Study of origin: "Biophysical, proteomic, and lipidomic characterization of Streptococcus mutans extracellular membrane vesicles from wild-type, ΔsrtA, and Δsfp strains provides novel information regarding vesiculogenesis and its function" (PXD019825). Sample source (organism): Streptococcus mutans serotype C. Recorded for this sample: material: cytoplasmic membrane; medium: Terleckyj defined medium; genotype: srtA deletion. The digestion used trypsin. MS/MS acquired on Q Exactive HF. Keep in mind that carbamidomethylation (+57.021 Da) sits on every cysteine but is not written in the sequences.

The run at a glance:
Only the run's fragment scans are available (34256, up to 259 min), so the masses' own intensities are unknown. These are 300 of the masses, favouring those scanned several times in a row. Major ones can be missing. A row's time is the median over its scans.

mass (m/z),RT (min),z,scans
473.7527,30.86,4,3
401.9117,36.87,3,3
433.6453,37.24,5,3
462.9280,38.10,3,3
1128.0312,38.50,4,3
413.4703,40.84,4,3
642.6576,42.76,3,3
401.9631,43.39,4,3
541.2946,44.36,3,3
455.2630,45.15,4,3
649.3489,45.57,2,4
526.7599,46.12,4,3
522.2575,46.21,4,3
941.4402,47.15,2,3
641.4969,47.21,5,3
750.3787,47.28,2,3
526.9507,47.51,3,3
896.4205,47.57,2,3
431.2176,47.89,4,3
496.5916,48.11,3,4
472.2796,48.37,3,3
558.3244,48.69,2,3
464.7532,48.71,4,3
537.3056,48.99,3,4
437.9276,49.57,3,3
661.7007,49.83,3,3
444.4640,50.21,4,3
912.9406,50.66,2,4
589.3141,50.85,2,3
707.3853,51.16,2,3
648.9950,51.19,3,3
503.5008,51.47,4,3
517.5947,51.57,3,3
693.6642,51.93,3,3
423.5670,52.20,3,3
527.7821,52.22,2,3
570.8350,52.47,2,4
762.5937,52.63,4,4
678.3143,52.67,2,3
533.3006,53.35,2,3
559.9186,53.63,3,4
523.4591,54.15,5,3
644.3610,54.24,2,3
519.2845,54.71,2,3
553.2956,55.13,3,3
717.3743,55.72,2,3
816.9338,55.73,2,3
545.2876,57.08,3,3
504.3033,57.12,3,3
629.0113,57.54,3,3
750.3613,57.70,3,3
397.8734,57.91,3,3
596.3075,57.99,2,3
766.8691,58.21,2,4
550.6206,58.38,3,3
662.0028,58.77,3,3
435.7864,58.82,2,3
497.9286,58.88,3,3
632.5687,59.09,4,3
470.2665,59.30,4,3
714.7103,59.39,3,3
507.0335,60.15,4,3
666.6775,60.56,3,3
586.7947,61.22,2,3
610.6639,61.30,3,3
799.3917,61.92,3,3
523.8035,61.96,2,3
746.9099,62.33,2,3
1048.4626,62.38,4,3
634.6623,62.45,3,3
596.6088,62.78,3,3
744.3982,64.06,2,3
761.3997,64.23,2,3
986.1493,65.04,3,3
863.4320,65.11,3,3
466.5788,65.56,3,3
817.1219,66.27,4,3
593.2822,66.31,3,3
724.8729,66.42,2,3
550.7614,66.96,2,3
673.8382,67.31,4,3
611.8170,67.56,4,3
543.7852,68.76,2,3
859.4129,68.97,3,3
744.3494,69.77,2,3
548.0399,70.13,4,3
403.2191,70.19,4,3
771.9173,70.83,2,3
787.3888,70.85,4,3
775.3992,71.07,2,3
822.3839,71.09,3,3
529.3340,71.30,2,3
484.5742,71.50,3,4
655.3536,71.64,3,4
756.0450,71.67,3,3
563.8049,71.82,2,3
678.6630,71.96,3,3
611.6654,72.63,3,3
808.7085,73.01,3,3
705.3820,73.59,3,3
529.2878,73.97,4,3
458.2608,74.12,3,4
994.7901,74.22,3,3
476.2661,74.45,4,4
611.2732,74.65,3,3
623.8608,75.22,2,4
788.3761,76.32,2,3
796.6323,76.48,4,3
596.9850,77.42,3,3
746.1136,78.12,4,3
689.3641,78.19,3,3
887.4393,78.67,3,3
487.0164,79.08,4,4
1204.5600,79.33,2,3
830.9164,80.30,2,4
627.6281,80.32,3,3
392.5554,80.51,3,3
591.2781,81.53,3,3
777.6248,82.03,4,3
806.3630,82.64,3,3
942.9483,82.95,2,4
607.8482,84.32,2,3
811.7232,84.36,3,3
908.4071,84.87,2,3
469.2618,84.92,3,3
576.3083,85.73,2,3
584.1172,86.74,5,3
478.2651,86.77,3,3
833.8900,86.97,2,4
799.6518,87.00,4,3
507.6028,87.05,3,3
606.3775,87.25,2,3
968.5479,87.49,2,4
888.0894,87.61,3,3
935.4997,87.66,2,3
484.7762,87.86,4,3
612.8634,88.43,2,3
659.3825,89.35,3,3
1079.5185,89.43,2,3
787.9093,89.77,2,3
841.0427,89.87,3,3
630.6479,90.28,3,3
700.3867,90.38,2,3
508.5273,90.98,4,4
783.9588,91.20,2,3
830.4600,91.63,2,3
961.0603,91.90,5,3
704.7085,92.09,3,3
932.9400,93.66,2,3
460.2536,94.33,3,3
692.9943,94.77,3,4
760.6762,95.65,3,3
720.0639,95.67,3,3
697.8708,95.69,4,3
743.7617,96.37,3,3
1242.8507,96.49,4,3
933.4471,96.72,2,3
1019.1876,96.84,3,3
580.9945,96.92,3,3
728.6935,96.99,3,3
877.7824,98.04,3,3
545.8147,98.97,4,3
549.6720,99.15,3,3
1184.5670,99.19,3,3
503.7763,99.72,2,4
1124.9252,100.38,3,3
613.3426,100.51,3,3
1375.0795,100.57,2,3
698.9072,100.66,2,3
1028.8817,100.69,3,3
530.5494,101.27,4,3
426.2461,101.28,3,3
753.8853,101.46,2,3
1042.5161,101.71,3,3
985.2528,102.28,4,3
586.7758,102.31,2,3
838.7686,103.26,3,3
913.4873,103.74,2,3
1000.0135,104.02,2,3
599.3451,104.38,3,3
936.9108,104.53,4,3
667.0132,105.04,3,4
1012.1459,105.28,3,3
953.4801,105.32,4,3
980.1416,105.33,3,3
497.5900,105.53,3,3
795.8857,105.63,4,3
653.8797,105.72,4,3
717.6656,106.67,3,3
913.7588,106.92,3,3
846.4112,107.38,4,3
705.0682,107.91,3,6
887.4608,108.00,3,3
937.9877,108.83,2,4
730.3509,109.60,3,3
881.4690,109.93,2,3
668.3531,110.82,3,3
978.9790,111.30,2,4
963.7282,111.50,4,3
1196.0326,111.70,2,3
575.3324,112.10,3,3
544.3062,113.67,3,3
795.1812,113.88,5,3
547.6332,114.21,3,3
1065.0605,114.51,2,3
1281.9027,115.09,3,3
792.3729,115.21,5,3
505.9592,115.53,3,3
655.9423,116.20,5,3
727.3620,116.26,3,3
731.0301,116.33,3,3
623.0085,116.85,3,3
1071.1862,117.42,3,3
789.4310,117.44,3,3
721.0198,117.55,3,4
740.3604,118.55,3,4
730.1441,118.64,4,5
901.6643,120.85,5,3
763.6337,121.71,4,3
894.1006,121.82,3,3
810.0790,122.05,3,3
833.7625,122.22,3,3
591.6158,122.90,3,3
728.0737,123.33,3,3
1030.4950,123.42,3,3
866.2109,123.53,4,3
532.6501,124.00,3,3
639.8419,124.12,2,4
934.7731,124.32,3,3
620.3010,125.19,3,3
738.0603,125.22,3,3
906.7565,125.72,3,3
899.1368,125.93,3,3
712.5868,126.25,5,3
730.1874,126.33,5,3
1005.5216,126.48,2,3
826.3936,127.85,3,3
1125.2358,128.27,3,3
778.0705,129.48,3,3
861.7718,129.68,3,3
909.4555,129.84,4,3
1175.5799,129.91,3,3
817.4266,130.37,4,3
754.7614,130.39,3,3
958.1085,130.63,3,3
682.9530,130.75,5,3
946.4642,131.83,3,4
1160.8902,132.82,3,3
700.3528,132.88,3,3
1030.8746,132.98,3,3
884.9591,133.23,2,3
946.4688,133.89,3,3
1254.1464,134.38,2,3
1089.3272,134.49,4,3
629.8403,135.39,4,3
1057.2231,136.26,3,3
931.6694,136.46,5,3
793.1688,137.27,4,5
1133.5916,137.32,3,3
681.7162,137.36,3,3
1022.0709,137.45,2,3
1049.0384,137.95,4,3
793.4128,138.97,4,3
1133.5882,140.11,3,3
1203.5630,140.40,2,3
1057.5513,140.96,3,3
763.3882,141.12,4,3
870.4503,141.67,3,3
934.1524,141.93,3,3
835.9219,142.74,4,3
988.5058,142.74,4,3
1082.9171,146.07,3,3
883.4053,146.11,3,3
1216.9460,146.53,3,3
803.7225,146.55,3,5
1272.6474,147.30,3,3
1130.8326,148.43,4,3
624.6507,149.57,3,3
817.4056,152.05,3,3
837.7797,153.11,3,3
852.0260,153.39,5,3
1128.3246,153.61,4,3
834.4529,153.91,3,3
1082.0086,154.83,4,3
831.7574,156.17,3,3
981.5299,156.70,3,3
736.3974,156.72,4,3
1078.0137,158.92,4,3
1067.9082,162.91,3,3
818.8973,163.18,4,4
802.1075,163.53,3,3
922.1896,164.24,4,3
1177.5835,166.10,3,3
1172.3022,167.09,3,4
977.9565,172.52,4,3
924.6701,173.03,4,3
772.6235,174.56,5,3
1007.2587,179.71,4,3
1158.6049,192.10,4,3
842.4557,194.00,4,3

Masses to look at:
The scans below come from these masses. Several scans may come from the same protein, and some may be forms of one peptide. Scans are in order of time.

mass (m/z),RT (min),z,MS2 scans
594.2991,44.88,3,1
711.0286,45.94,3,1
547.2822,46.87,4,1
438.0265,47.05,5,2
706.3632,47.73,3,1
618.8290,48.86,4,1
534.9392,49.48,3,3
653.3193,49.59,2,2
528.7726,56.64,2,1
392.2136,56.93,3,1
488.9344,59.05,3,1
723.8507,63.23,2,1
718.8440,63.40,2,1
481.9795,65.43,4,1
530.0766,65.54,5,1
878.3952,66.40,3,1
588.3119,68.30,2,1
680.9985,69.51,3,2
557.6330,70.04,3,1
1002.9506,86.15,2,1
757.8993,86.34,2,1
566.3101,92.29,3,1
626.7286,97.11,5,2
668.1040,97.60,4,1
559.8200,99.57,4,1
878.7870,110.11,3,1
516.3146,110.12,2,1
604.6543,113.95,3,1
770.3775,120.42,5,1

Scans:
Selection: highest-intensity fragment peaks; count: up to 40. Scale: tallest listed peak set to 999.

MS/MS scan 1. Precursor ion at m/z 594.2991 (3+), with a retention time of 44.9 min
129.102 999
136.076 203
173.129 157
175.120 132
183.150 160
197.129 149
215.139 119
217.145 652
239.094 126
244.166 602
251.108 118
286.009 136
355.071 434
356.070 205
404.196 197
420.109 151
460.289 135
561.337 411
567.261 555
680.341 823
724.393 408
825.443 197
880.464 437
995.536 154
Suggested sequence: EIKNETGESLLYCPK, probability 0.90
From: 6-carboxy-5,6,7,8-tetrahydropterin synthase (SMU_917c, Q8DUK8)
Peak identities: 129.102: y(1)-H2O, 136.076: imm Y, 215.139: a(2), 244.166: y(2), 404.196: y(3), 567.261: y(4), 680.341: y(5), 880.464: y(7)

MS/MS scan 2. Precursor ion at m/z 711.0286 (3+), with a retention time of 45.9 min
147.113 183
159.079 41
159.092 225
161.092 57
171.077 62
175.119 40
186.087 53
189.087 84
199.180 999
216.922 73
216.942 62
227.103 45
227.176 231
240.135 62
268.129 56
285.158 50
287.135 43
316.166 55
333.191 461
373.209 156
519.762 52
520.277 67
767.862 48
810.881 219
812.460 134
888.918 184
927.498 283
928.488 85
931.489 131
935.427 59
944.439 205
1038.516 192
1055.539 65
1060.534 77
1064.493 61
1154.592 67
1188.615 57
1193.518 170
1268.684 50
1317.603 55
Suggested sequence: LIQGVSDTEQEKNEQVWK, probability 0.90
From: ATP-dependent helicase/deoxyribonuclease subunit B (rexB, Q8DT75)
Peak identities: 147.113: y(1), 159.092: imm W, 186.087: QG internal, 199.180: a(2), 227.176: b(2), 285.158: QGV internal, 316.166: y(2)-NH3, 333.191: y(2), 810.881: y(13)++, 888.918: y(15)++, 931.489: y(7), 944.439: y(16)-NH3++, 1060.534: y(8), 1188.615: y(9)

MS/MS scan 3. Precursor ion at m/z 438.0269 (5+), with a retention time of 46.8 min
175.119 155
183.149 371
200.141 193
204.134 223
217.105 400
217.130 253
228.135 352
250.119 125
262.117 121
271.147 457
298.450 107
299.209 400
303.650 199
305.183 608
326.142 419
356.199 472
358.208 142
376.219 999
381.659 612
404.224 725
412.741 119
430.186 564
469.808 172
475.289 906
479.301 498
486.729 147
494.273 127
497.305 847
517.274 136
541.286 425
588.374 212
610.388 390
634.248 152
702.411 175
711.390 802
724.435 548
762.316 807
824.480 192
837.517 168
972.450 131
Suggested sequence: AGHHCAQPLINYLGLHSAAR, probability 0.99
From: Cysteine desulfurase (IGS65_006575, A0AAX1K0X7)
Peak identities: 175.119: y(1), 271.147: y(5)++, 356.199: y(7)++, 381.659: b(7)++, 404.224: y(4), 412.741: y(8)++, 430.186: b(8)++, 486.729: b(9)++, 494.273: y(9)++, 541.286: y(5), 634.248: b(6), 711.390: y(7), 762.316: b(7), 824.480: y(8), 972.450: b(9)

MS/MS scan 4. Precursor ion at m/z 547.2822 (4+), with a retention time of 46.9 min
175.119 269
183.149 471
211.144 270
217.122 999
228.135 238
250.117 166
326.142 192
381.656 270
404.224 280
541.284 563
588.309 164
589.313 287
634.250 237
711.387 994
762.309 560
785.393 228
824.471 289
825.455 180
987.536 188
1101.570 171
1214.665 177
Same neutral mass as scan 3, at another charge and at about the same time. The peaks in common include that scan's b(6), b(7), b(7)++, y(1), y(4), y(5), y(7) and y(8).
Suggested sequence: AGHHCAQPLINYLGLHSAAR, probability 0.99
From: Cysteine desulfurase (IGS65_006575, A0AAX1K0X7)
Peak identities: 175.119: y(1), 183.149: PL-CO internal, 211.144: PL internal, 228.135: IN internal, 381.656: b(7)++, 404.224: y(4), 541.284: y(5), 634.250: b(6), 711.387: y(7), 762.309: b(7), 824.471: y(8), 987.536: y(9), 1101.570: y(10), 1214.665: y(11)

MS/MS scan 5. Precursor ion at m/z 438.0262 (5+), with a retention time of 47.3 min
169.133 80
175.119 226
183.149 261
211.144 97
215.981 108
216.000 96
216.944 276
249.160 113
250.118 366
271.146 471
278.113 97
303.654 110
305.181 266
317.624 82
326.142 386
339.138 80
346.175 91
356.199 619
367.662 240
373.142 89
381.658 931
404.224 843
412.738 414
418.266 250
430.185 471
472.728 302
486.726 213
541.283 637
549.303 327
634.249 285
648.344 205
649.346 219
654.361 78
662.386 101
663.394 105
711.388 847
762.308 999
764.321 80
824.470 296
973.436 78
Same precursor as scan 3. Recurring here: scan 3's y(1), y(4), y(5), y(5)++, y(7), y(7)++, y(8) and y(8)++.
Suggested sequence: AGHHCAQPLINYLGLHSAAR, probability 0.99
From: Cysteine desulfurase (IGS65_006575, A0AAX1K0X7)
Peak identities: 175.119: y(1), 183.149: PL-CO internal, 211.144: PL internal, 250.118: NY-CO internal, 271.146: y(5)++, 278.113: NY internal, 356.199: y(7)++, 373.142: b(7)-NH3++, 381.658: b(7)++, 404.224: y(4), 412.738: y(8)++, 430.185: b(8)++, 486.726: b(9)++, 541.283: y(5), 634.249: b(6), 654.361: y(6), 711.388: y(7), 762.308: b(7), 824.470: y(8)
Probable second peptide in the scan: NSHVPIIMLSAK, charge 3, m/z 437.25; its peaks: 305.181: y(3), 339.138: b(3), 418.266: y(4), 549.303: y(5), 648.344: b(6), 662.386: y(6)

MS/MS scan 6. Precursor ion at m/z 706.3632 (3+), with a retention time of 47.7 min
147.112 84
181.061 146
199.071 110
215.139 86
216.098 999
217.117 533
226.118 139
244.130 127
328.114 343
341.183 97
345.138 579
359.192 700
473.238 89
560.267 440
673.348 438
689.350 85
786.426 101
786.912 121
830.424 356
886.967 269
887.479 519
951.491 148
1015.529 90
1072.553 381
Suggested sequence: SQEISSGLDKGQTIISNPDK, probability 0.99
From: Efflux RND transporter periplasmic adaptor subunit (IGS65_003825, A0AAX1K4G5)
Peak identities: 147.112: y(1), 199.071: b(2)-NH3, 215.139: TI internal, 216.098: b(2), 244.130: y(2)-H2O, 328.114: b(3)-NH3, 341.183: y(3)-H2O, 345.138: b(3), 359.192: y(3), 473.238: y(4), 560.267: y(5), 673.348: y(6), 786.426: y(7), 786.912: y(15)++, 830.424: y(16)++, 886.967: y(17)++, 887.479: y(8), 951.491: y(18)++, 1015.529: y(9), 1072.553: y(10)

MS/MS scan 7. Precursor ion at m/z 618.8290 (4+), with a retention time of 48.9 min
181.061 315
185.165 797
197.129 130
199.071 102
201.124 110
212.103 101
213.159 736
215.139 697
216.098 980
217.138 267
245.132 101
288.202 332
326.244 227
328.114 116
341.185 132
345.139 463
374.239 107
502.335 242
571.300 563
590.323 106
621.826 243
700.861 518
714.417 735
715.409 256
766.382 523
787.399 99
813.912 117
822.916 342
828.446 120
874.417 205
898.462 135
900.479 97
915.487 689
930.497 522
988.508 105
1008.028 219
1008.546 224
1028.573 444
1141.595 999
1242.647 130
Compared with scan 6, the neutral mass is about 355.22 Da heavier. Recurring here: scan 6's b(2) and b(3). Shifted by that mass: scan 6's y(1) to 502.335 (y(4) here), y(3) to 714.417 (y(6) here), y(4) to 828.446 (y(7) here), y(5) to 915.487 (y(8) here), y(6) to 1028.573 (y(9) here).
Suggested sequence: SQEISSGLDKGQTIISNPDKNLK, probability 0.90
From: Efflux RND transporter periplasmic adaptor subunit (IGS65_003825, A0AAX1K4G5)
Peak identities: 199.071: b(2)-NH3, 216.098: b(2), 328.114: b(3)-NH3, 345.139: b(3), 374.239: y(3), 502.335: y(4), 714.417: y(6), 813.912: b(16)-H2O++, 822.916: b(16)++, 828.446: y(7), 898.462: y(8)-NH3, 915.487: y(8), 1008.028: y(19)++, 1028.573: y(9)

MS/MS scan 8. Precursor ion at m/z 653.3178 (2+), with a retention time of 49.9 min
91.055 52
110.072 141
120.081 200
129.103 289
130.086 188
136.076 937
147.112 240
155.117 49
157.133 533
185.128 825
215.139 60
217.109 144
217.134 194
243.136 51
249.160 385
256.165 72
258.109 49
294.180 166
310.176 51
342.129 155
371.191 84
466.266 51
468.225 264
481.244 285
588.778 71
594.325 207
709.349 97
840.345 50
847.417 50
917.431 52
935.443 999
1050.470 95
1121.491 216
Suggested sequence: LAADPEDIGNYK, probability 0.99
From: ATP-dependent helicase/deoxyribonuclease subunit B (rexB, Q8DT75)
Peak identities: 129.103: y(1)-H2O, 130.086: y(1)-NH3, 136.076: imm Y, 147.112: y(1), 157.133: a(2), 185.128: b(2), 256.165: b(3), 258.109: AAD internal, 310.176: y(2), 342.129: DPE internal, 371.191: b(4), 468.225: y(8)++, 481.244: y(4), 594.325: y(5), 709.349: y(6), 917.431: y(8)-H2O, 935.443: y(8), 1050.470: y(9)

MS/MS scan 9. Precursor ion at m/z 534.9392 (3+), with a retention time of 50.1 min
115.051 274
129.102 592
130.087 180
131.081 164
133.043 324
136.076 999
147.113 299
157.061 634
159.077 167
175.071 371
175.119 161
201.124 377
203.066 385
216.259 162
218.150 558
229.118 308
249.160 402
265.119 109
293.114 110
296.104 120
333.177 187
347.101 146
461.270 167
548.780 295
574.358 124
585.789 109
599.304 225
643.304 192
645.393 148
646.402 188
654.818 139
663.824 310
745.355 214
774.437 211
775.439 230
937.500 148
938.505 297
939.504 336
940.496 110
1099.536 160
Suggested sequence: LYETPSAYAEFRR, probability 0.90
From: 6-carboxy-5,6,7,8-tetrahydropterin synthase (SMU_917c, Q8DUK8)
Peak identities: 136.076: imm Y, 175.119: y(1), 249.160: a(2), 548.780: y(9)++, 599.304: y(10)++, 654.818: y(11)-H2O++, 663.824: y(11)++, 745.355: y(12)++
Probable second peptide in the scan: SDIDACYEALKDAK, charge 3, m/z 533.58; its peaks: 147.113: y(1), 203.066: b(2), 218.150: y(2), 333.177: y(3), 461.270: y(4), 574.358: y(5), 645.393: y(6), 774.437: y(7), 937.500: y(8)

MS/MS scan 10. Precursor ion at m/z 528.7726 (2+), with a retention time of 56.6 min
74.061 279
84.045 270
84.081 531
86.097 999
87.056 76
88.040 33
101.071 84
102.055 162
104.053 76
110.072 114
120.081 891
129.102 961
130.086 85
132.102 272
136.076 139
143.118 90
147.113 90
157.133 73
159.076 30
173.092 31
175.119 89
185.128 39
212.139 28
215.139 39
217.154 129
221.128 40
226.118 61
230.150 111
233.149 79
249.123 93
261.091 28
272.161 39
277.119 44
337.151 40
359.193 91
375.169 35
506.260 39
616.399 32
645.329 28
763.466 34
Suggested sequence: TKEFFNGTL, probability 0.99
From: Cysteine desulfurase (IGS65_006575, A0AAX1K0X7)
Peak identities: 74.061: a(1), 84.045: imm E-H2O, 84.081: imm K-NH3, 86.097: imm L/I, 87.056: imm N, 102.055: imm E, 120.081: imm F, 132.102: y(1), 159.076: GT internal, 212.139: b(2)-H2O, 215.139: y(2)-H2O, 230.150: b(2), 233.149: y(2), 249.123: EF-CO internal, 272.161: y(3)-H2O, 277.119: EF internal, 359.193: b(3), 506.260: b(4)

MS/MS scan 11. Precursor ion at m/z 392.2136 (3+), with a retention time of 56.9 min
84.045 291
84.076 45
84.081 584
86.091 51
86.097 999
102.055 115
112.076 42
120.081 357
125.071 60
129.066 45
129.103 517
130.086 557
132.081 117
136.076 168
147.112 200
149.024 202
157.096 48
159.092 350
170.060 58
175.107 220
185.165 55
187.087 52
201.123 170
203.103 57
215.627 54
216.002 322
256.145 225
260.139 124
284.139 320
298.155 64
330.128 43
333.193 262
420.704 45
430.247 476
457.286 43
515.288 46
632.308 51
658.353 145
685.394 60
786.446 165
Suggested sequence: TTWKDLPWK, probability 0.99
From: Cysteine desulfurase (IGS65_006575, A0AAX1K0X7)
Peak identities: 84.081: imm K-NH3, 86.097: imm L/I, 129.103: y(1)-H2O, 130.086: y(1)-NH3, 147.112: y(1), 159.092: imm W, 175.107: a(2), 203.103: b(2), 215.627: y(3)++, 256.145: PW-CO internal, 284.139: PW internal, 333.193: y(2), 430.247: y(3), 632.308: b(5), 658.353: y(5), 786.446: y(6)

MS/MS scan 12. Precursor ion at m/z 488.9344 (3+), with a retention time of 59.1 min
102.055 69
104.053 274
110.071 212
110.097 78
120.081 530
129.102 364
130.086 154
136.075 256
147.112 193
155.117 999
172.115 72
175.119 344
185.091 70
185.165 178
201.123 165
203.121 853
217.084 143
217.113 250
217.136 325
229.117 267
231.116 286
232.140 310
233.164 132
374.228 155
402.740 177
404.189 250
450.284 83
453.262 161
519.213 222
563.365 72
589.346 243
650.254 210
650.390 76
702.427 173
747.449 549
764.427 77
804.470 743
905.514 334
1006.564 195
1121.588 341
Suggested sequence: VMIDTTGPSLFKR, probability 0.99
From: Class I SAM-dependent RNA methyltransferase (IGS65_005550, A0AAX1K0U0)
Peak identities: 104.053: imm M, 120.081: imm F, 175.119: y(1), 185.091: PS internal, 201.123: SL internal, 203.121: a(2), 229.117: ID internal, 231.116: b(2), 374.228: y(6)++, 402.740: y(7)++, 450.284: y(3), 453.262: y(8)++, 563.365: y(4), 650.390: y(5), 747.449: y(6), 804.470: y(7), 905.514: y(8), 1006.564: y(9), 1121.588: y(10)

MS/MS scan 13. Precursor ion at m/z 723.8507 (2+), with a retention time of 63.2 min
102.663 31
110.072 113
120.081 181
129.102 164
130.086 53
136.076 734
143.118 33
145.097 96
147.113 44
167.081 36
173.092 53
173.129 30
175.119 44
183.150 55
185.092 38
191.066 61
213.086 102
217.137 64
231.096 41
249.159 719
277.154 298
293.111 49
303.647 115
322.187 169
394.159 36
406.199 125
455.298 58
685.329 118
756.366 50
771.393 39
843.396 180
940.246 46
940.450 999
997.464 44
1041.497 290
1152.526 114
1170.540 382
Suggested sequence: LYETPSAYAEFR, probability 0.99
From: 6-carboxy-5,6,7,8-tetrahydropterin synthase (SMU_917c, Q8DUK8)
Peak identities: 120.081: imm F, 136.076: imm Y, 167.081: PS-H2O internal, 175.119: y(1), 185.092: PS internal, 213.086: ET-H2O internal, 231.096: ET internal, 249.159: a(2), 277.154: b(2), 293.111: YE internal, 322.187: y(2), 394.159: YET internal, 406.199: b(3), 685.329: y(5), 756.366: y(6), 843.396: y(7), 940.450: y(8), 1041.497: y(9), 1152.526: y(10)-H2O, 1170.540: y(10)

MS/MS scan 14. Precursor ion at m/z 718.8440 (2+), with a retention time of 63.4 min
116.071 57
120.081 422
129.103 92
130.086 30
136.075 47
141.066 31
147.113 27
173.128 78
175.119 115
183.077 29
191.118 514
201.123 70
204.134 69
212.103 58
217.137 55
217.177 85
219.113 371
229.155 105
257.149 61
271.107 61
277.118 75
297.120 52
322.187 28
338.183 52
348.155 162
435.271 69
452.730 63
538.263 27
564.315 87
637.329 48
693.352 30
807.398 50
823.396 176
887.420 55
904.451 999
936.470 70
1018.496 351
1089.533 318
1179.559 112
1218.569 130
Suggested sequence: AFEANPNEELFR, probability 0.99
From: Small ribosomal subunit protein bS20 (rpsT, Q8DU30)
Peak identities: 120.081: imm F, 175.119: y(1), 191.118: a(2), 212.103: NP internal, 219.113: b(2), 277.118: FE internal, 322.187: y(2), 348.155: b(3), 435.271: y(3), 452.730: y(7)++, 564.315: y(4), 693.352: y(5), 807.398: y(6), 887.420: y(7)-NH3, 904.451: y(7), 1018.496: y(8), 1089.533: y(9), 1218.569: y(10)

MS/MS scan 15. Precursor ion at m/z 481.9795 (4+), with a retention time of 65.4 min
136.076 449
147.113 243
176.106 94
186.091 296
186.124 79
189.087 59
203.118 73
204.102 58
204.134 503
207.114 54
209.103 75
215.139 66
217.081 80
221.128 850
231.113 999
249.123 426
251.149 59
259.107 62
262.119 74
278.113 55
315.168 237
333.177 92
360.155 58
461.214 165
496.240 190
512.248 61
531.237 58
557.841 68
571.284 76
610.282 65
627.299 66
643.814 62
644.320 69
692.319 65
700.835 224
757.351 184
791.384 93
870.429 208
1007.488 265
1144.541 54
Suggested sequence: EFTFNAAHHLFNYEGK, probability 0.99
From: 6-carboxy-5,6,7,8-tetrahydropterin synthase (SMU_917c, Q8DUK8)
Peak identities: 136.076: imm Y, 147.113: y(1), 186.124: y(2)-H2O, 204.134: y(2), 209.103: AH internal, 249.123: a(2), 251.149: HL internal, 259.107: b(2)-H2O, 262.119: FN internal, 278.113: NY internal, 315.168: y(3)-H2O, 333.177: y(3), 360.155: b(3)-H2O, 496.240: y(4), 610.282: y(5), 643.814: y(11)++, 644.320: y(11)++ iso1, 692.319: y(12)-NH3++, 700.835: y(12)++, 757.351: y(6), 870.429: y(7), 1007.488: y(8), 1144.541: y(9)

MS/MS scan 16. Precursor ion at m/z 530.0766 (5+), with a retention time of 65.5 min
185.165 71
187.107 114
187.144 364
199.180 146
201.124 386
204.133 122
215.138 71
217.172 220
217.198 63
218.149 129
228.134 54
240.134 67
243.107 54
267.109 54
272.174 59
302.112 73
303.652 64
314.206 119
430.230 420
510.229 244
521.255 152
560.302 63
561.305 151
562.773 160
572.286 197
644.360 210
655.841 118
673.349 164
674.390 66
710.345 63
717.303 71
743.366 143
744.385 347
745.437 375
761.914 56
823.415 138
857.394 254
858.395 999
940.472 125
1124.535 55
Suggested sequence: DKEHVTIWDVINQKEEVEHVAK, probability 0.90
From: ATP-dependent helicase/deoxyribonuclease subunit B (rexB, Q8DT75)
Peak identities: 201.124: y(2)-NH3, 218.149: y(2), 228.134: y(6)+++, 314.206: VTI internal, 510.229: b(4), 562.773: b(9)++, 655.841: y(11)++, 710.345: b(6), 761.914: y(13)++, 940.472: y(8), 1124.535: b(9)

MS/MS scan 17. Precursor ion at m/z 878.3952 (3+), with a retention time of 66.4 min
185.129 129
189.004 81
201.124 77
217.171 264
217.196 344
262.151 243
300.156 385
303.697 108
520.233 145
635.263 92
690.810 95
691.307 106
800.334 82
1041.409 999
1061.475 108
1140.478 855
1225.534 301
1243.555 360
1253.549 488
Suggested sequence: AIDITNHEDSFHLVYNEDEESR, probability 0.90
From: ATP-dependent helicase/deoxyribonuclease subunit B (rexB, Q8DT75)
Peak identities: 185.129: b(2), 262.151: y(2), 300.156: b(3), 520.233: y(4), 635.263: y(5), 690.810: b(12)++, 691.307: b(12)++ iso1, 1041.409: y(8), 1140.478: y(9), 1225.534: b(11)-H2O, 1243.555: b(11), 1253.549: y(10)

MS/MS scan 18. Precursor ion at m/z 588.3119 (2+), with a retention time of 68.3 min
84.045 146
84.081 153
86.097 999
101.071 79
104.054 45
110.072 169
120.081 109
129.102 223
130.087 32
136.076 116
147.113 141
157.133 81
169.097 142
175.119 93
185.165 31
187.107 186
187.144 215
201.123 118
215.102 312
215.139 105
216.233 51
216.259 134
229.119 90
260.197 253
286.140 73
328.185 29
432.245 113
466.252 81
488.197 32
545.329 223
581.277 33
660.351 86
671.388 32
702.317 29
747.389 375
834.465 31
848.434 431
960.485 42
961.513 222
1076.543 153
Suggested sequence: VDLTSDIGDLK, probability 0.99
From: Efflux RND transporter periplasmic adaptor subunit (IGS65_003825, A0AAX1K4G5)
Peak identities: 84.081: imm K-NH3, 86.097: imm L/I, 129.102: y(1)-H2O, 130.087: y(1)-NH3, 147.113: y(1), 187.107: a(2), 187.144: LT-CO internal, 201.123: DL-CO internal, 215.102: b(2), 215.139: LT internal, 229.119: DL internal, 260.197: y(2), 286.140: DIG internal, 328.185: b(3), 432.245: y(4), 545.329: y(5), 660.351: y(6), 747.389: y(7), 848.434: y(8), 961.513: y(9), 1076.543: y(10)

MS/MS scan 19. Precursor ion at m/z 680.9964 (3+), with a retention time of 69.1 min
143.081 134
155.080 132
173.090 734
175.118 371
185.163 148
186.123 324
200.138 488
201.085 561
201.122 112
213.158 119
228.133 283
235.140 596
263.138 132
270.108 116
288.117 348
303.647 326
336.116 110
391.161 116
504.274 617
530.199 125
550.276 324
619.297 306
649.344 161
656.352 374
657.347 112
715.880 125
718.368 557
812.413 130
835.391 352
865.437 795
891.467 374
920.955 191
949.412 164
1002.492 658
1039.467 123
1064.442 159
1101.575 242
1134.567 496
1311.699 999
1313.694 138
Suggested sequence: AESMSSHPLVHFVDSLER, probability 0.99
From: ATP-dependent helicase/deoxyribonuclease subunit B (rexB, Q8DT75)
Peak identities: 173.090: a(2), 175.118: y(1), 185.163: LV-CO internal, 201.085: b(2), 201.122: SL internal, 213.158: LV internal, 270.108: b(3)-H2O, 288.117: b(3), 504.274: y(4), 619.297: y(5), 656.352: y(11)++, 715.880: y(12)-H2O++, 718.368: y(6), 865.437: y(7), 920.955: y(16)++, 1002.492: y(8), 1101.575: y(9), 1311.699: y(11)

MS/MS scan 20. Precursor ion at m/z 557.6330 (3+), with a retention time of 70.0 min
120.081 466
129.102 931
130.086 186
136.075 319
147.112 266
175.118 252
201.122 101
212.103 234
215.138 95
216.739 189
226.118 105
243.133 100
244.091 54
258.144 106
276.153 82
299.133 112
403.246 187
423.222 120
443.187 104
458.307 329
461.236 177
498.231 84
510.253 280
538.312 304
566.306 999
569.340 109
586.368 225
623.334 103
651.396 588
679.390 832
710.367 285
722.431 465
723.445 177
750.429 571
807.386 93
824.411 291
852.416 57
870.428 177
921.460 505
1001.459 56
Suggested sequence: RVFYIAPNSLSFEK, probability 0.99
From: ATP-dependent helicase/deoxyribonuclease subunit B (rexB, Q8DT75)
Peak identities: 120.081: b(2)-NH3++, 129.102: y(1)-H2O, 130.086: y(1)-NH3, 136.075: imm Y, 147.112: y(1), 201.122: SL internal, 212.103: PN internal, 258.144: y(2)-H2O, 276.153: y(2), 299.133: PNS internal, 403.246: b(3), 423.222: y(3), 461.236: y(8)++, 510.253: y(4), 538.312: a(4), 566.306: b(4), 623.334: y(5), 651.396: a(5), 679.390: b(5), 710.367: y(6), 722.431: a(6), 750.429: b(6), 807.386: y(7)-NH3, 824.411: y(7), 921.460: y(8)

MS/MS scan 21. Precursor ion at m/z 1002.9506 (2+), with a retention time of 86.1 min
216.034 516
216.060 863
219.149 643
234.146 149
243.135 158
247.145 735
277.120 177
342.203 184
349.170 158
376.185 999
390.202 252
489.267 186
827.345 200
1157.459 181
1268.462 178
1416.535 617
Suggested sequence: VFELVMQDQSTDDFDSK via the M+1 peak, probability 0.99
From: ATP-dependent helicase/deoxyribonuclease subunit B (rexB, Q8DT75)
Peak identities: 219.149: a(2), 234.146: y(2), 243.135: EL internal, 247.145: b(2), 277.120: FE internal, 342.203: ELV internal, 349.170: y(3), 376.185: b(3), 390.202: FEL internal, 489.267: b(4), 827.345: y(7), 1157.459: y(10), 1416.535: y(12)

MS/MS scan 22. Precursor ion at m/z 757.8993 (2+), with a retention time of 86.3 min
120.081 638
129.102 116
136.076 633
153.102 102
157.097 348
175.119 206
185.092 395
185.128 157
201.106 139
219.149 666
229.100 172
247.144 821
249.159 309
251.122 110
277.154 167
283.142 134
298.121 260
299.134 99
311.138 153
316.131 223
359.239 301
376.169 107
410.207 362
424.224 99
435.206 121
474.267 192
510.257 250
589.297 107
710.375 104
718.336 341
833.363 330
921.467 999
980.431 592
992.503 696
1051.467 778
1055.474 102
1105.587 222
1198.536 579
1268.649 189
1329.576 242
Relative to scan 20, this peptide measures about 156.09 Da lighter. The peaks in common include scan 20's y(4), y(6) and y(8). Moved by the same mass: scan 20's b(4) to 410.207 (b(3) here).
Suggested sequence: VFYIAPNSLSFEK, probability 0.99
From: ATP-dependent helicase/deoxyribonuclease subunit B (rexB, Q8DT75)
Peak identities: 120.081: imm F, 129.102: y(1)-H2O, 136.076: imm Y, 185.128: IA internal, 219.149: a(2), 247.144: b(2), 249.159: YI-CO internal, 277.154: YI internal, 283.142: APN internal, 299.134: PNS internal, 311.138: FY internal, 410.207: b(3), 424.224: FYI internal, 510.257: y(4), 710.375: y(6), 921.467: y(8), 992.503: y(9), 1105.587: y(10), 1268.649: y(11)
Probable second peptide in the scan: SPMFAFDEDDLAR, charge 2, m/z 757.34; its peaks: 175.119: y(1), 185.092: b(2), 316.131: b(3), 359.239: y(3), 474.267: y(4), 589.297: y(5), 718.336: y(6), 833.363: y(7), 980.431: y(8), 1051.467: y(9), 1198.536: y(10), 1329.576: y(11)

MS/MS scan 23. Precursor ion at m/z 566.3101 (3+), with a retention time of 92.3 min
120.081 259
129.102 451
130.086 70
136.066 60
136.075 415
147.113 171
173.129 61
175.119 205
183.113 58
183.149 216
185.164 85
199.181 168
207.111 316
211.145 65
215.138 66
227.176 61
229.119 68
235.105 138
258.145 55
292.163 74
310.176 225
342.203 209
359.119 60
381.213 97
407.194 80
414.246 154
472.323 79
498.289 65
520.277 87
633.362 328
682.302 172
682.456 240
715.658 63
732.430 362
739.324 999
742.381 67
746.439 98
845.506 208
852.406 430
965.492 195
Suggested sequence: YKDILVLLGDADAYK, probability 0.99
From: ATP-dependent helicase/deoxyribonuclease subunit B (rexB, Q8DT75)
Peak identities: 129.102: y(1)-H2O, 130.086: y(1)-NH3, 136.075: imm Y, 147.113: y(1), 199.181: IL-CO internal, 207.111: AY-CO internal, 227.176: IL internal, 229.119: DI internal, 235.105: AY internal, 292.163: b(2), 310.176: y(2), 342.203: DIL internal, 359.119: GDAD internal, 381.213: y(3), 407.194: b(3), 520.277: b(4), 633.362: b(5), 682.302: y(6), 732.430: b(6), 739.324: y(7), 845.506: b(7), 852.406: y(8), 965.492: y(9)

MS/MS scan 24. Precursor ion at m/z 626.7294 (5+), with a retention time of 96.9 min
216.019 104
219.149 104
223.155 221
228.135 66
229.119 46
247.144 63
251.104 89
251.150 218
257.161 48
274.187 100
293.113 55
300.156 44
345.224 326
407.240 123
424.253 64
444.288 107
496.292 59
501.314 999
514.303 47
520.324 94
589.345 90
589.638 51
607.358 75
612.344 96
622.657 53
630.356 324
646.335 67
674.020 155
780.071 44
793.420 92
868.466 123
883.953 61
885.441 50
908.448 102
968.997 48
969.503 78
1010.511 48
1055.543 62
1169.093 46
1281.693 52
Suggested sequence: HIGVISFNLEGLHPHDVATALDYEGVAVR, probability 0.99
From: Cysteine desulfurase (IGS65_006575, A0AAX1K0X7)
Peak identities: 223.155: a(2), 228.135: NL internal, 229.119: LD internal, 251.150: b(2), 257.161: y(2)-NH3, 274.187: y(2), 293.113: YE internal, 300.156: LEG internal, 345.224: y(3), 407.240: b(4), 444.288: y(4), 501.314: y(5), 520.324: b(5), 589.345: b(6)-H2O, 589.638: b(16)+++, 607.358: b(6), 612.344: y(6)-H2O, 622.657: b(17)+++, 630.356: y(6), 646.335: b(18)+++, 674.020: y(19)+++, 793.420: y(7), 868.466: b(8), 883.953: b(16)++, 908.448: y(8), 968.997: b(18)++, 969.503: b(18)++ iso1, 1010.511: y(19)++, 1169.093: b(22)++

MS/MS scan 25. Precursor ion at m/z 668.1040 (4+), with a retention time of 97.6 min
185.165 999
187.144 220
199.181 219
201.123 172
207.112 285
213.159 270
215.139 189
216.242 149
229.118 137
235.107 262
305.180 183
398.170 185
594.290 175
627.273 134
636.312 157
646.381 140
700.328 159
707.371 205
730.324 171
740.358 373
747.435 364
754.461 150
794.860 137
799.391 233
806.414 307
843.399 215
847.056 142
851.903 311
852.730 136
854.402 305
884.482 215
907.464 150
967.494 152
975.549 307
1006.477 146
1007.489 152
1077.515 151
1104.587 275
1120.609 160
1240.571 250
Suggested sequence: LVYAYLKDEELDLEDLTNKVSAK, probability 0.90
From: Cysteine desulfurase (IGS65_006575, A0AAX1K0X7)
Peak identities: 185.165: a(2), 201.123: y(2)-NH3, 213.159: b(2), 305.180: y(3), 398.170: YAY internal, 646.381: y(6), 747.435: y(7), 975.549: y(9), 1104.587: y(10)

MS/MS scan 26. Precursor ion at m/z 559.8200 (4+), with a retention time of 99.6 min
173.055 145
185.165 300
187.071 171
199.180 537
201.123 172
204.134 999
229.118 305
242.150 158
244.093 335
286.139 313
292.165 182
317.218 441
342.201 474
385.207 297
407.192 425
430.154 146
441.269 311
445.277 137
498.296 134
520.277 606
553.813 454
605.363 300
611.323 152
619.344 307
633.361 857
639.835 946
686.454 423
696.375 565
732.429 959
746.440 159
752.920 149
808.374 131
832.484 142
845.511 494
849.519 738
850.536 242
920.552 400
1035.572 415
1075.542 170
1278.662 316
Against scan 23, the neutral mass is about 539.34 Da heavier. The peaks in common include that scan's b(2), b(3), b(4), b(5), b(6) and b(7). Moved by the same mass: scan 23's y(1) to 686.454 (y(6) here), y(2) to 849.519 (y(7) here), y(3) to 920.552 (y(8) here), y(7) to 1278.662 (y(12) here).
Suggested sequence: YKDILVLLGDADAYKLQIGK, probability 0.99
From: ATP-dependent helicase/deoxyribonuclease subunit B (rexB, Q8DT75)
Peak identities: 173.055: GD internal, 187.071: DA internal, 201.123: DI-CO internal, 204.134: y(2), 229.118: DI internal, 242.150: LQ internal, 244.093: GDA internal, 286.139: LGD internal, 292.165: b(2), 317.218: y(3), 342.201: DIL internal, 407.192: b(3), 441.269: DILV internal, 445.277: y(4), 520.277: b(4), 553.813: y(10)++, 605.363: a(5), 611.323: y(11)++, 633.361: b(5), 639.835: y(12)++, 686.454: y(6), 696.375: y(13)++, 732.429: b(6), 752.920: y(14)++, 832.484: y(7)-NH3, 845.511: b(7), 849.519: y(7), 920.552: y(8), 1035.572: y(9), 1278.662: y(12)

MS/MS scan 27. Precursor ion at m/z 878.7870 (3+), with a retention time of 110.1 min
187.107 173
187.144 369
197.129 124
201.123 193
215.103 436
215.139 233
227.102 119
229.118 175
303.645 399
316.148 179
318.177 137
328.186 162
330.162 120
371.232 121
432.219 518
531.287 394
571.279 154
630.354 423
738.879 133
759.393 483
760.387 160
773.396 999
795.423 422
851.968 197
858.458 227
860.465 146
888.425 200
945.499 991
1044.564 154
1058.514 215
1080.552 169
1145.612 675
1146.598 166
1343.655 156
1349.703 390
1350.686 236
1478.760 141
Suggested sequence: VDLTSDIGDLKQGFTVSVEVVNGNK, probability 0.90
From: Efflux RND transporter periplasmic adaptor subunit (IGS65_003825, A0AAX1K4G5)
Peak identities: 187.107: a(2), 187.144: LT-CO internal, 197.129: LT-H2O internal, 201.123: TV internal, 215.103: b(2), 215.139: LT internal, 229.118: DL internal, 316.148: SDI internal, 318.177: y(3), 328.186: b(3), 432.219: y(4), 531.287: y(5), 630.354: y(6), 759.393: y(7), 858.458: y(8), 945.499: y(9), 1044.564: y(10), 1145.612: y(11), 1349.703: y(13)

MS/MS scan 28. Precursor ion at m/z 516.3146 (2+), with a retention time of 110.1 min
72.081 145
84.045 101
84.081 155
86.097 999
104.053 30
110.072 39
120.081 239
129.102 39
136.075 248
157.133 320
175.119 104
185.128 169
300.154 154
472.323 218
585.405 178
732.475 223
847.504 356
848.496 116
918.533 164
Suggested sequence: LADFLALLR, probability 0.99
From: ATP-dependent helicase/deoxyribonuclease subunit B (rexB, Q8DT75)
Peak identities: 86.097: imm L/I, 120.081: imm F, 157.133: a(2), 175.119: y(1), 185.128: b(2), 300.154: b(3), 472.323: y(4), 585.405: y(5), 732.475: y(6), 847.504: y(7), 918.533: y(8)

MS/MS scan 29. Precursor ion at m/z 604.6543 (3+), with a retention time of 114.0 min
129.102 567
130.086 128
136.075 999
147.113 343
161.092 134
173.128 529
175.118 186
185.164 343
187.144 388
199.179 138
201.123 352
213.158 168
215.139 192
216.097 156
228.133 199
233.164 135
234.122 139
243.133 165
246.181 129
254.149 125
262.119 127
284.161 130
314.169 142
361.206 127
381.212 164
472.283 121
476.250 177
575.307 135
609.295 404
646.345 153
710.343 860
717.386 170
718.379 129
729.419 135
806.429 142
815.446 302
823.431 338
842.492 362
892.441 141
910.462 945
Suggested sequence: LTNFLEAISLTNNFSK, probability 0.99
From: ATP-dependent helicase/deoxyribonuclease subunit B (rexB, Q8DT75)
Peak identities: 129.102: y(1)-H2O, 130.086: y(1)-NH3, 147.113: y(1), 187.144: a(2), 215.139: b(2), 314.169: LEA internal, 381.212: y(3), 476.250: b(4), 609.295: y(5), 710.343: y(6), 718.379: b(6), 823.431: y(7), 910.462: y(8)

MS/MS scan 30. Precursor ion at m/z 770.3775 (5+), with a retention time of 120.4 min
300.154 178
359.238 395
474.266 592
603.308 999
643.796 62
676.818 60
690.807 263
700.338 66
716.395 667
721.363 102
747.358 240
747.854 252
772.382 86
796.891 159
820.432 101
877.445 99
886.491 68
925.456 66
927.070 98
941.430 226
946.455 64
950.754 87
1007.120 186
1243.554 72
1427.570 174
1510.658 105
Compared with scan 17, this peptide measures about 1214.69 Da heavier. Shared peaks include scan 17's b(3), b(11) and b(12)++.
Suggested sequence: AIDITNHEDSFHLVYNEDEESRYALGILEDIAR, probability 0.90
From: ATP-dependent helicase/deoxyribonuclease subunit B (rexB, Q8DT75)
Peak identities: 300.154: b(3), 359.238: y(3), 474.266: y(4), 603.308: y(5), 690.807: b(12)++, 716.395: y(6), 747.358: b(13)++, 747.854: b(13)++ iso1, 796.891: b(14)++, 886.491: y(8), 925.456: y(16)++, 1007.120: b(26)+++, 1243.554: b(11)

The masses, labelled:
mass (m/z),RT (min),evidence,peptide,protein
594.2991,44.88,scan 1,EIKNETGESLLYCPK,"6-carboxy-5,6,7,8-tetrahydropterin synthase (Q8DUK8)"
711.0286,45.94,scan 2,LIQGVSDTEQEKNEQVWK,rexB
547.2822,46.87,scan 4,AGHHCAQPLINYLGLHSAAR,Cysteine desulfurase (A0AAX1K0X7)
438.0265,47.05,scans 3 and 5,AGHHCAQPLINYLGLHSAAR,Cysteine desulfurase (A0AAX1K0X7)
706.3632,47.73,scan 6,SQEISSGLDKGQTIISNPDK,Efflux RND transporter periplasmic adaptor subunit (A0AAX1K4G5)
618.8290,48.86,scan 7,SQEISSGLDKGQTIISNPDKNLK,Efflux RND transporter periplasmic adaptor subunit (A0AAX1K4G5)
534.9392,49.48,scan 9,LYETPSAYAEFRR,"6-carboxy-5,6,7,8-tetrahydropterin synthase (Q8DUK8)"
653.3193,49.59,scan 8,LAADPEDIGNYK,rexB
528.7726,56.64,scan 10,TKEFFNGTL,Cysteine desulfurase (A0AAX1K0X7)
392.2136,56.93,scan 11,TTWKDLPWK,Cysteine desulfurase (A0AAX1K0X7)
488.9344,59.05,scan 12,VMIDTTGPSLFKR,Class I SAM-dependent RNA methyltransferase (A0AAX1K0U0)
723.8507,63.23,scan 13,LYETPSAYAEFR,"6-carboxy-5,6,7,8-tetrahydropterin synthase (Q8DUK8)"
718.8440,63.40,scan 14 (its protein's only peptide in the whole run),AFEANPNEELFR,rpsT (rests on one peptide)
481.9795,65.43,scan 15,EFTFNAAHHLFNYEGK,"6-carboxy-5,6,7,8-tetrahydropterin synthase (Q8DUK8)"
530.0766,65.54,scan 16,DKEHVTIWDVINQKEEVEHVAK,rexB
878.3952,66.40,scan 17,AIDITNHEDSFHLVYNEDEESR,rexB
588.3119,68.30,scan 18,VDLTSDIGDLK,Efflux RND transporter periplasmic adaptor subunit (A0AAX1K4G5)
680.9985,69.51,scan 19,AESMSSHPLVHFVDSLER,rexB
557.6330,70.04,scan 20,RVFYIAPNSLSFEK,rexB
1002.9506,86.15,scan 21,VFELVMQDQSTDDFDSK via the M+1 peak,rexB
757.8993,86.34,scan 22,VFYIAPNSLSFEK,rexB
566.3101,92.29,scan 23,YKDILVLLGDADAYK,rexB
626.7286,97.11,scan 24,HIGVISFNLEGLHPHDVATALDYEGVAVR,Cysteine desulfurase (A0AAX1K0X7)
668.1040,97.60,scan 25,LVYAYLKDEELDLEDLTNKVSAK,Cysteine desulfurase (A0AAX1K0X7)
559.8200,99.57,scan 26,YKDILVLLGDADAYKLQIGK,rexB
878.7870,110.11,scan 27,VDLTSDIGDLKQGFTVSVEVVNGNK,Efflux RND transporter periplasmic adaptor subunit (A0AAX1K4G5)
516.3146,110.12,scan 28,LADFLALLR,rexB
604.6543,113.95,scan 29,LTNFLEAISLTNNFSK,rexB
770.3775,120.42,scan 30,AIDITNHEDSFHLVYNEDEESRYALGILEDIAR,rexB

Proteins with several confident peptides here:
- Scans 1, 9, 13 and 15: 4 peptides of 6-carboxy-5,6,7,8-tetrahydropterin synthase (SMU_917c, Q8DUK8). These scans cover residues 7-21, 28-43 and 130-142 of its 148 residues.
- Scans 2, 8, 16, 17, 19, 20, 21, 22, 23, 26, 28, 29 and 30: 13 peptides of ATP-dependent helicase/deoxyribonuclease subunit B (rexB, Q8DT75). These scans cover residues 29-42, 292-313, 325-344, 358-375, 467-500, 520-528, 663-674, 790-806 and 810-842 of its 1080 residues.
- Scans 3, 4, 5, 10, 11, 24 and 25: 5 peptides of Cysteine desulfurase (IGS65_006575, A0AAX1K0X7). These scans cover residues 140-162, 262-270, 331-379 and 401-409 of its 409 residues.
- Scans 6, 7, 18 and 27: 4 peptides of Efflux RND transporter periplasmic adaptor subunit (IGS65_003825, A0AAX1K4G5). These scans cover residues 329-353 and 395-417 of its 433 residues.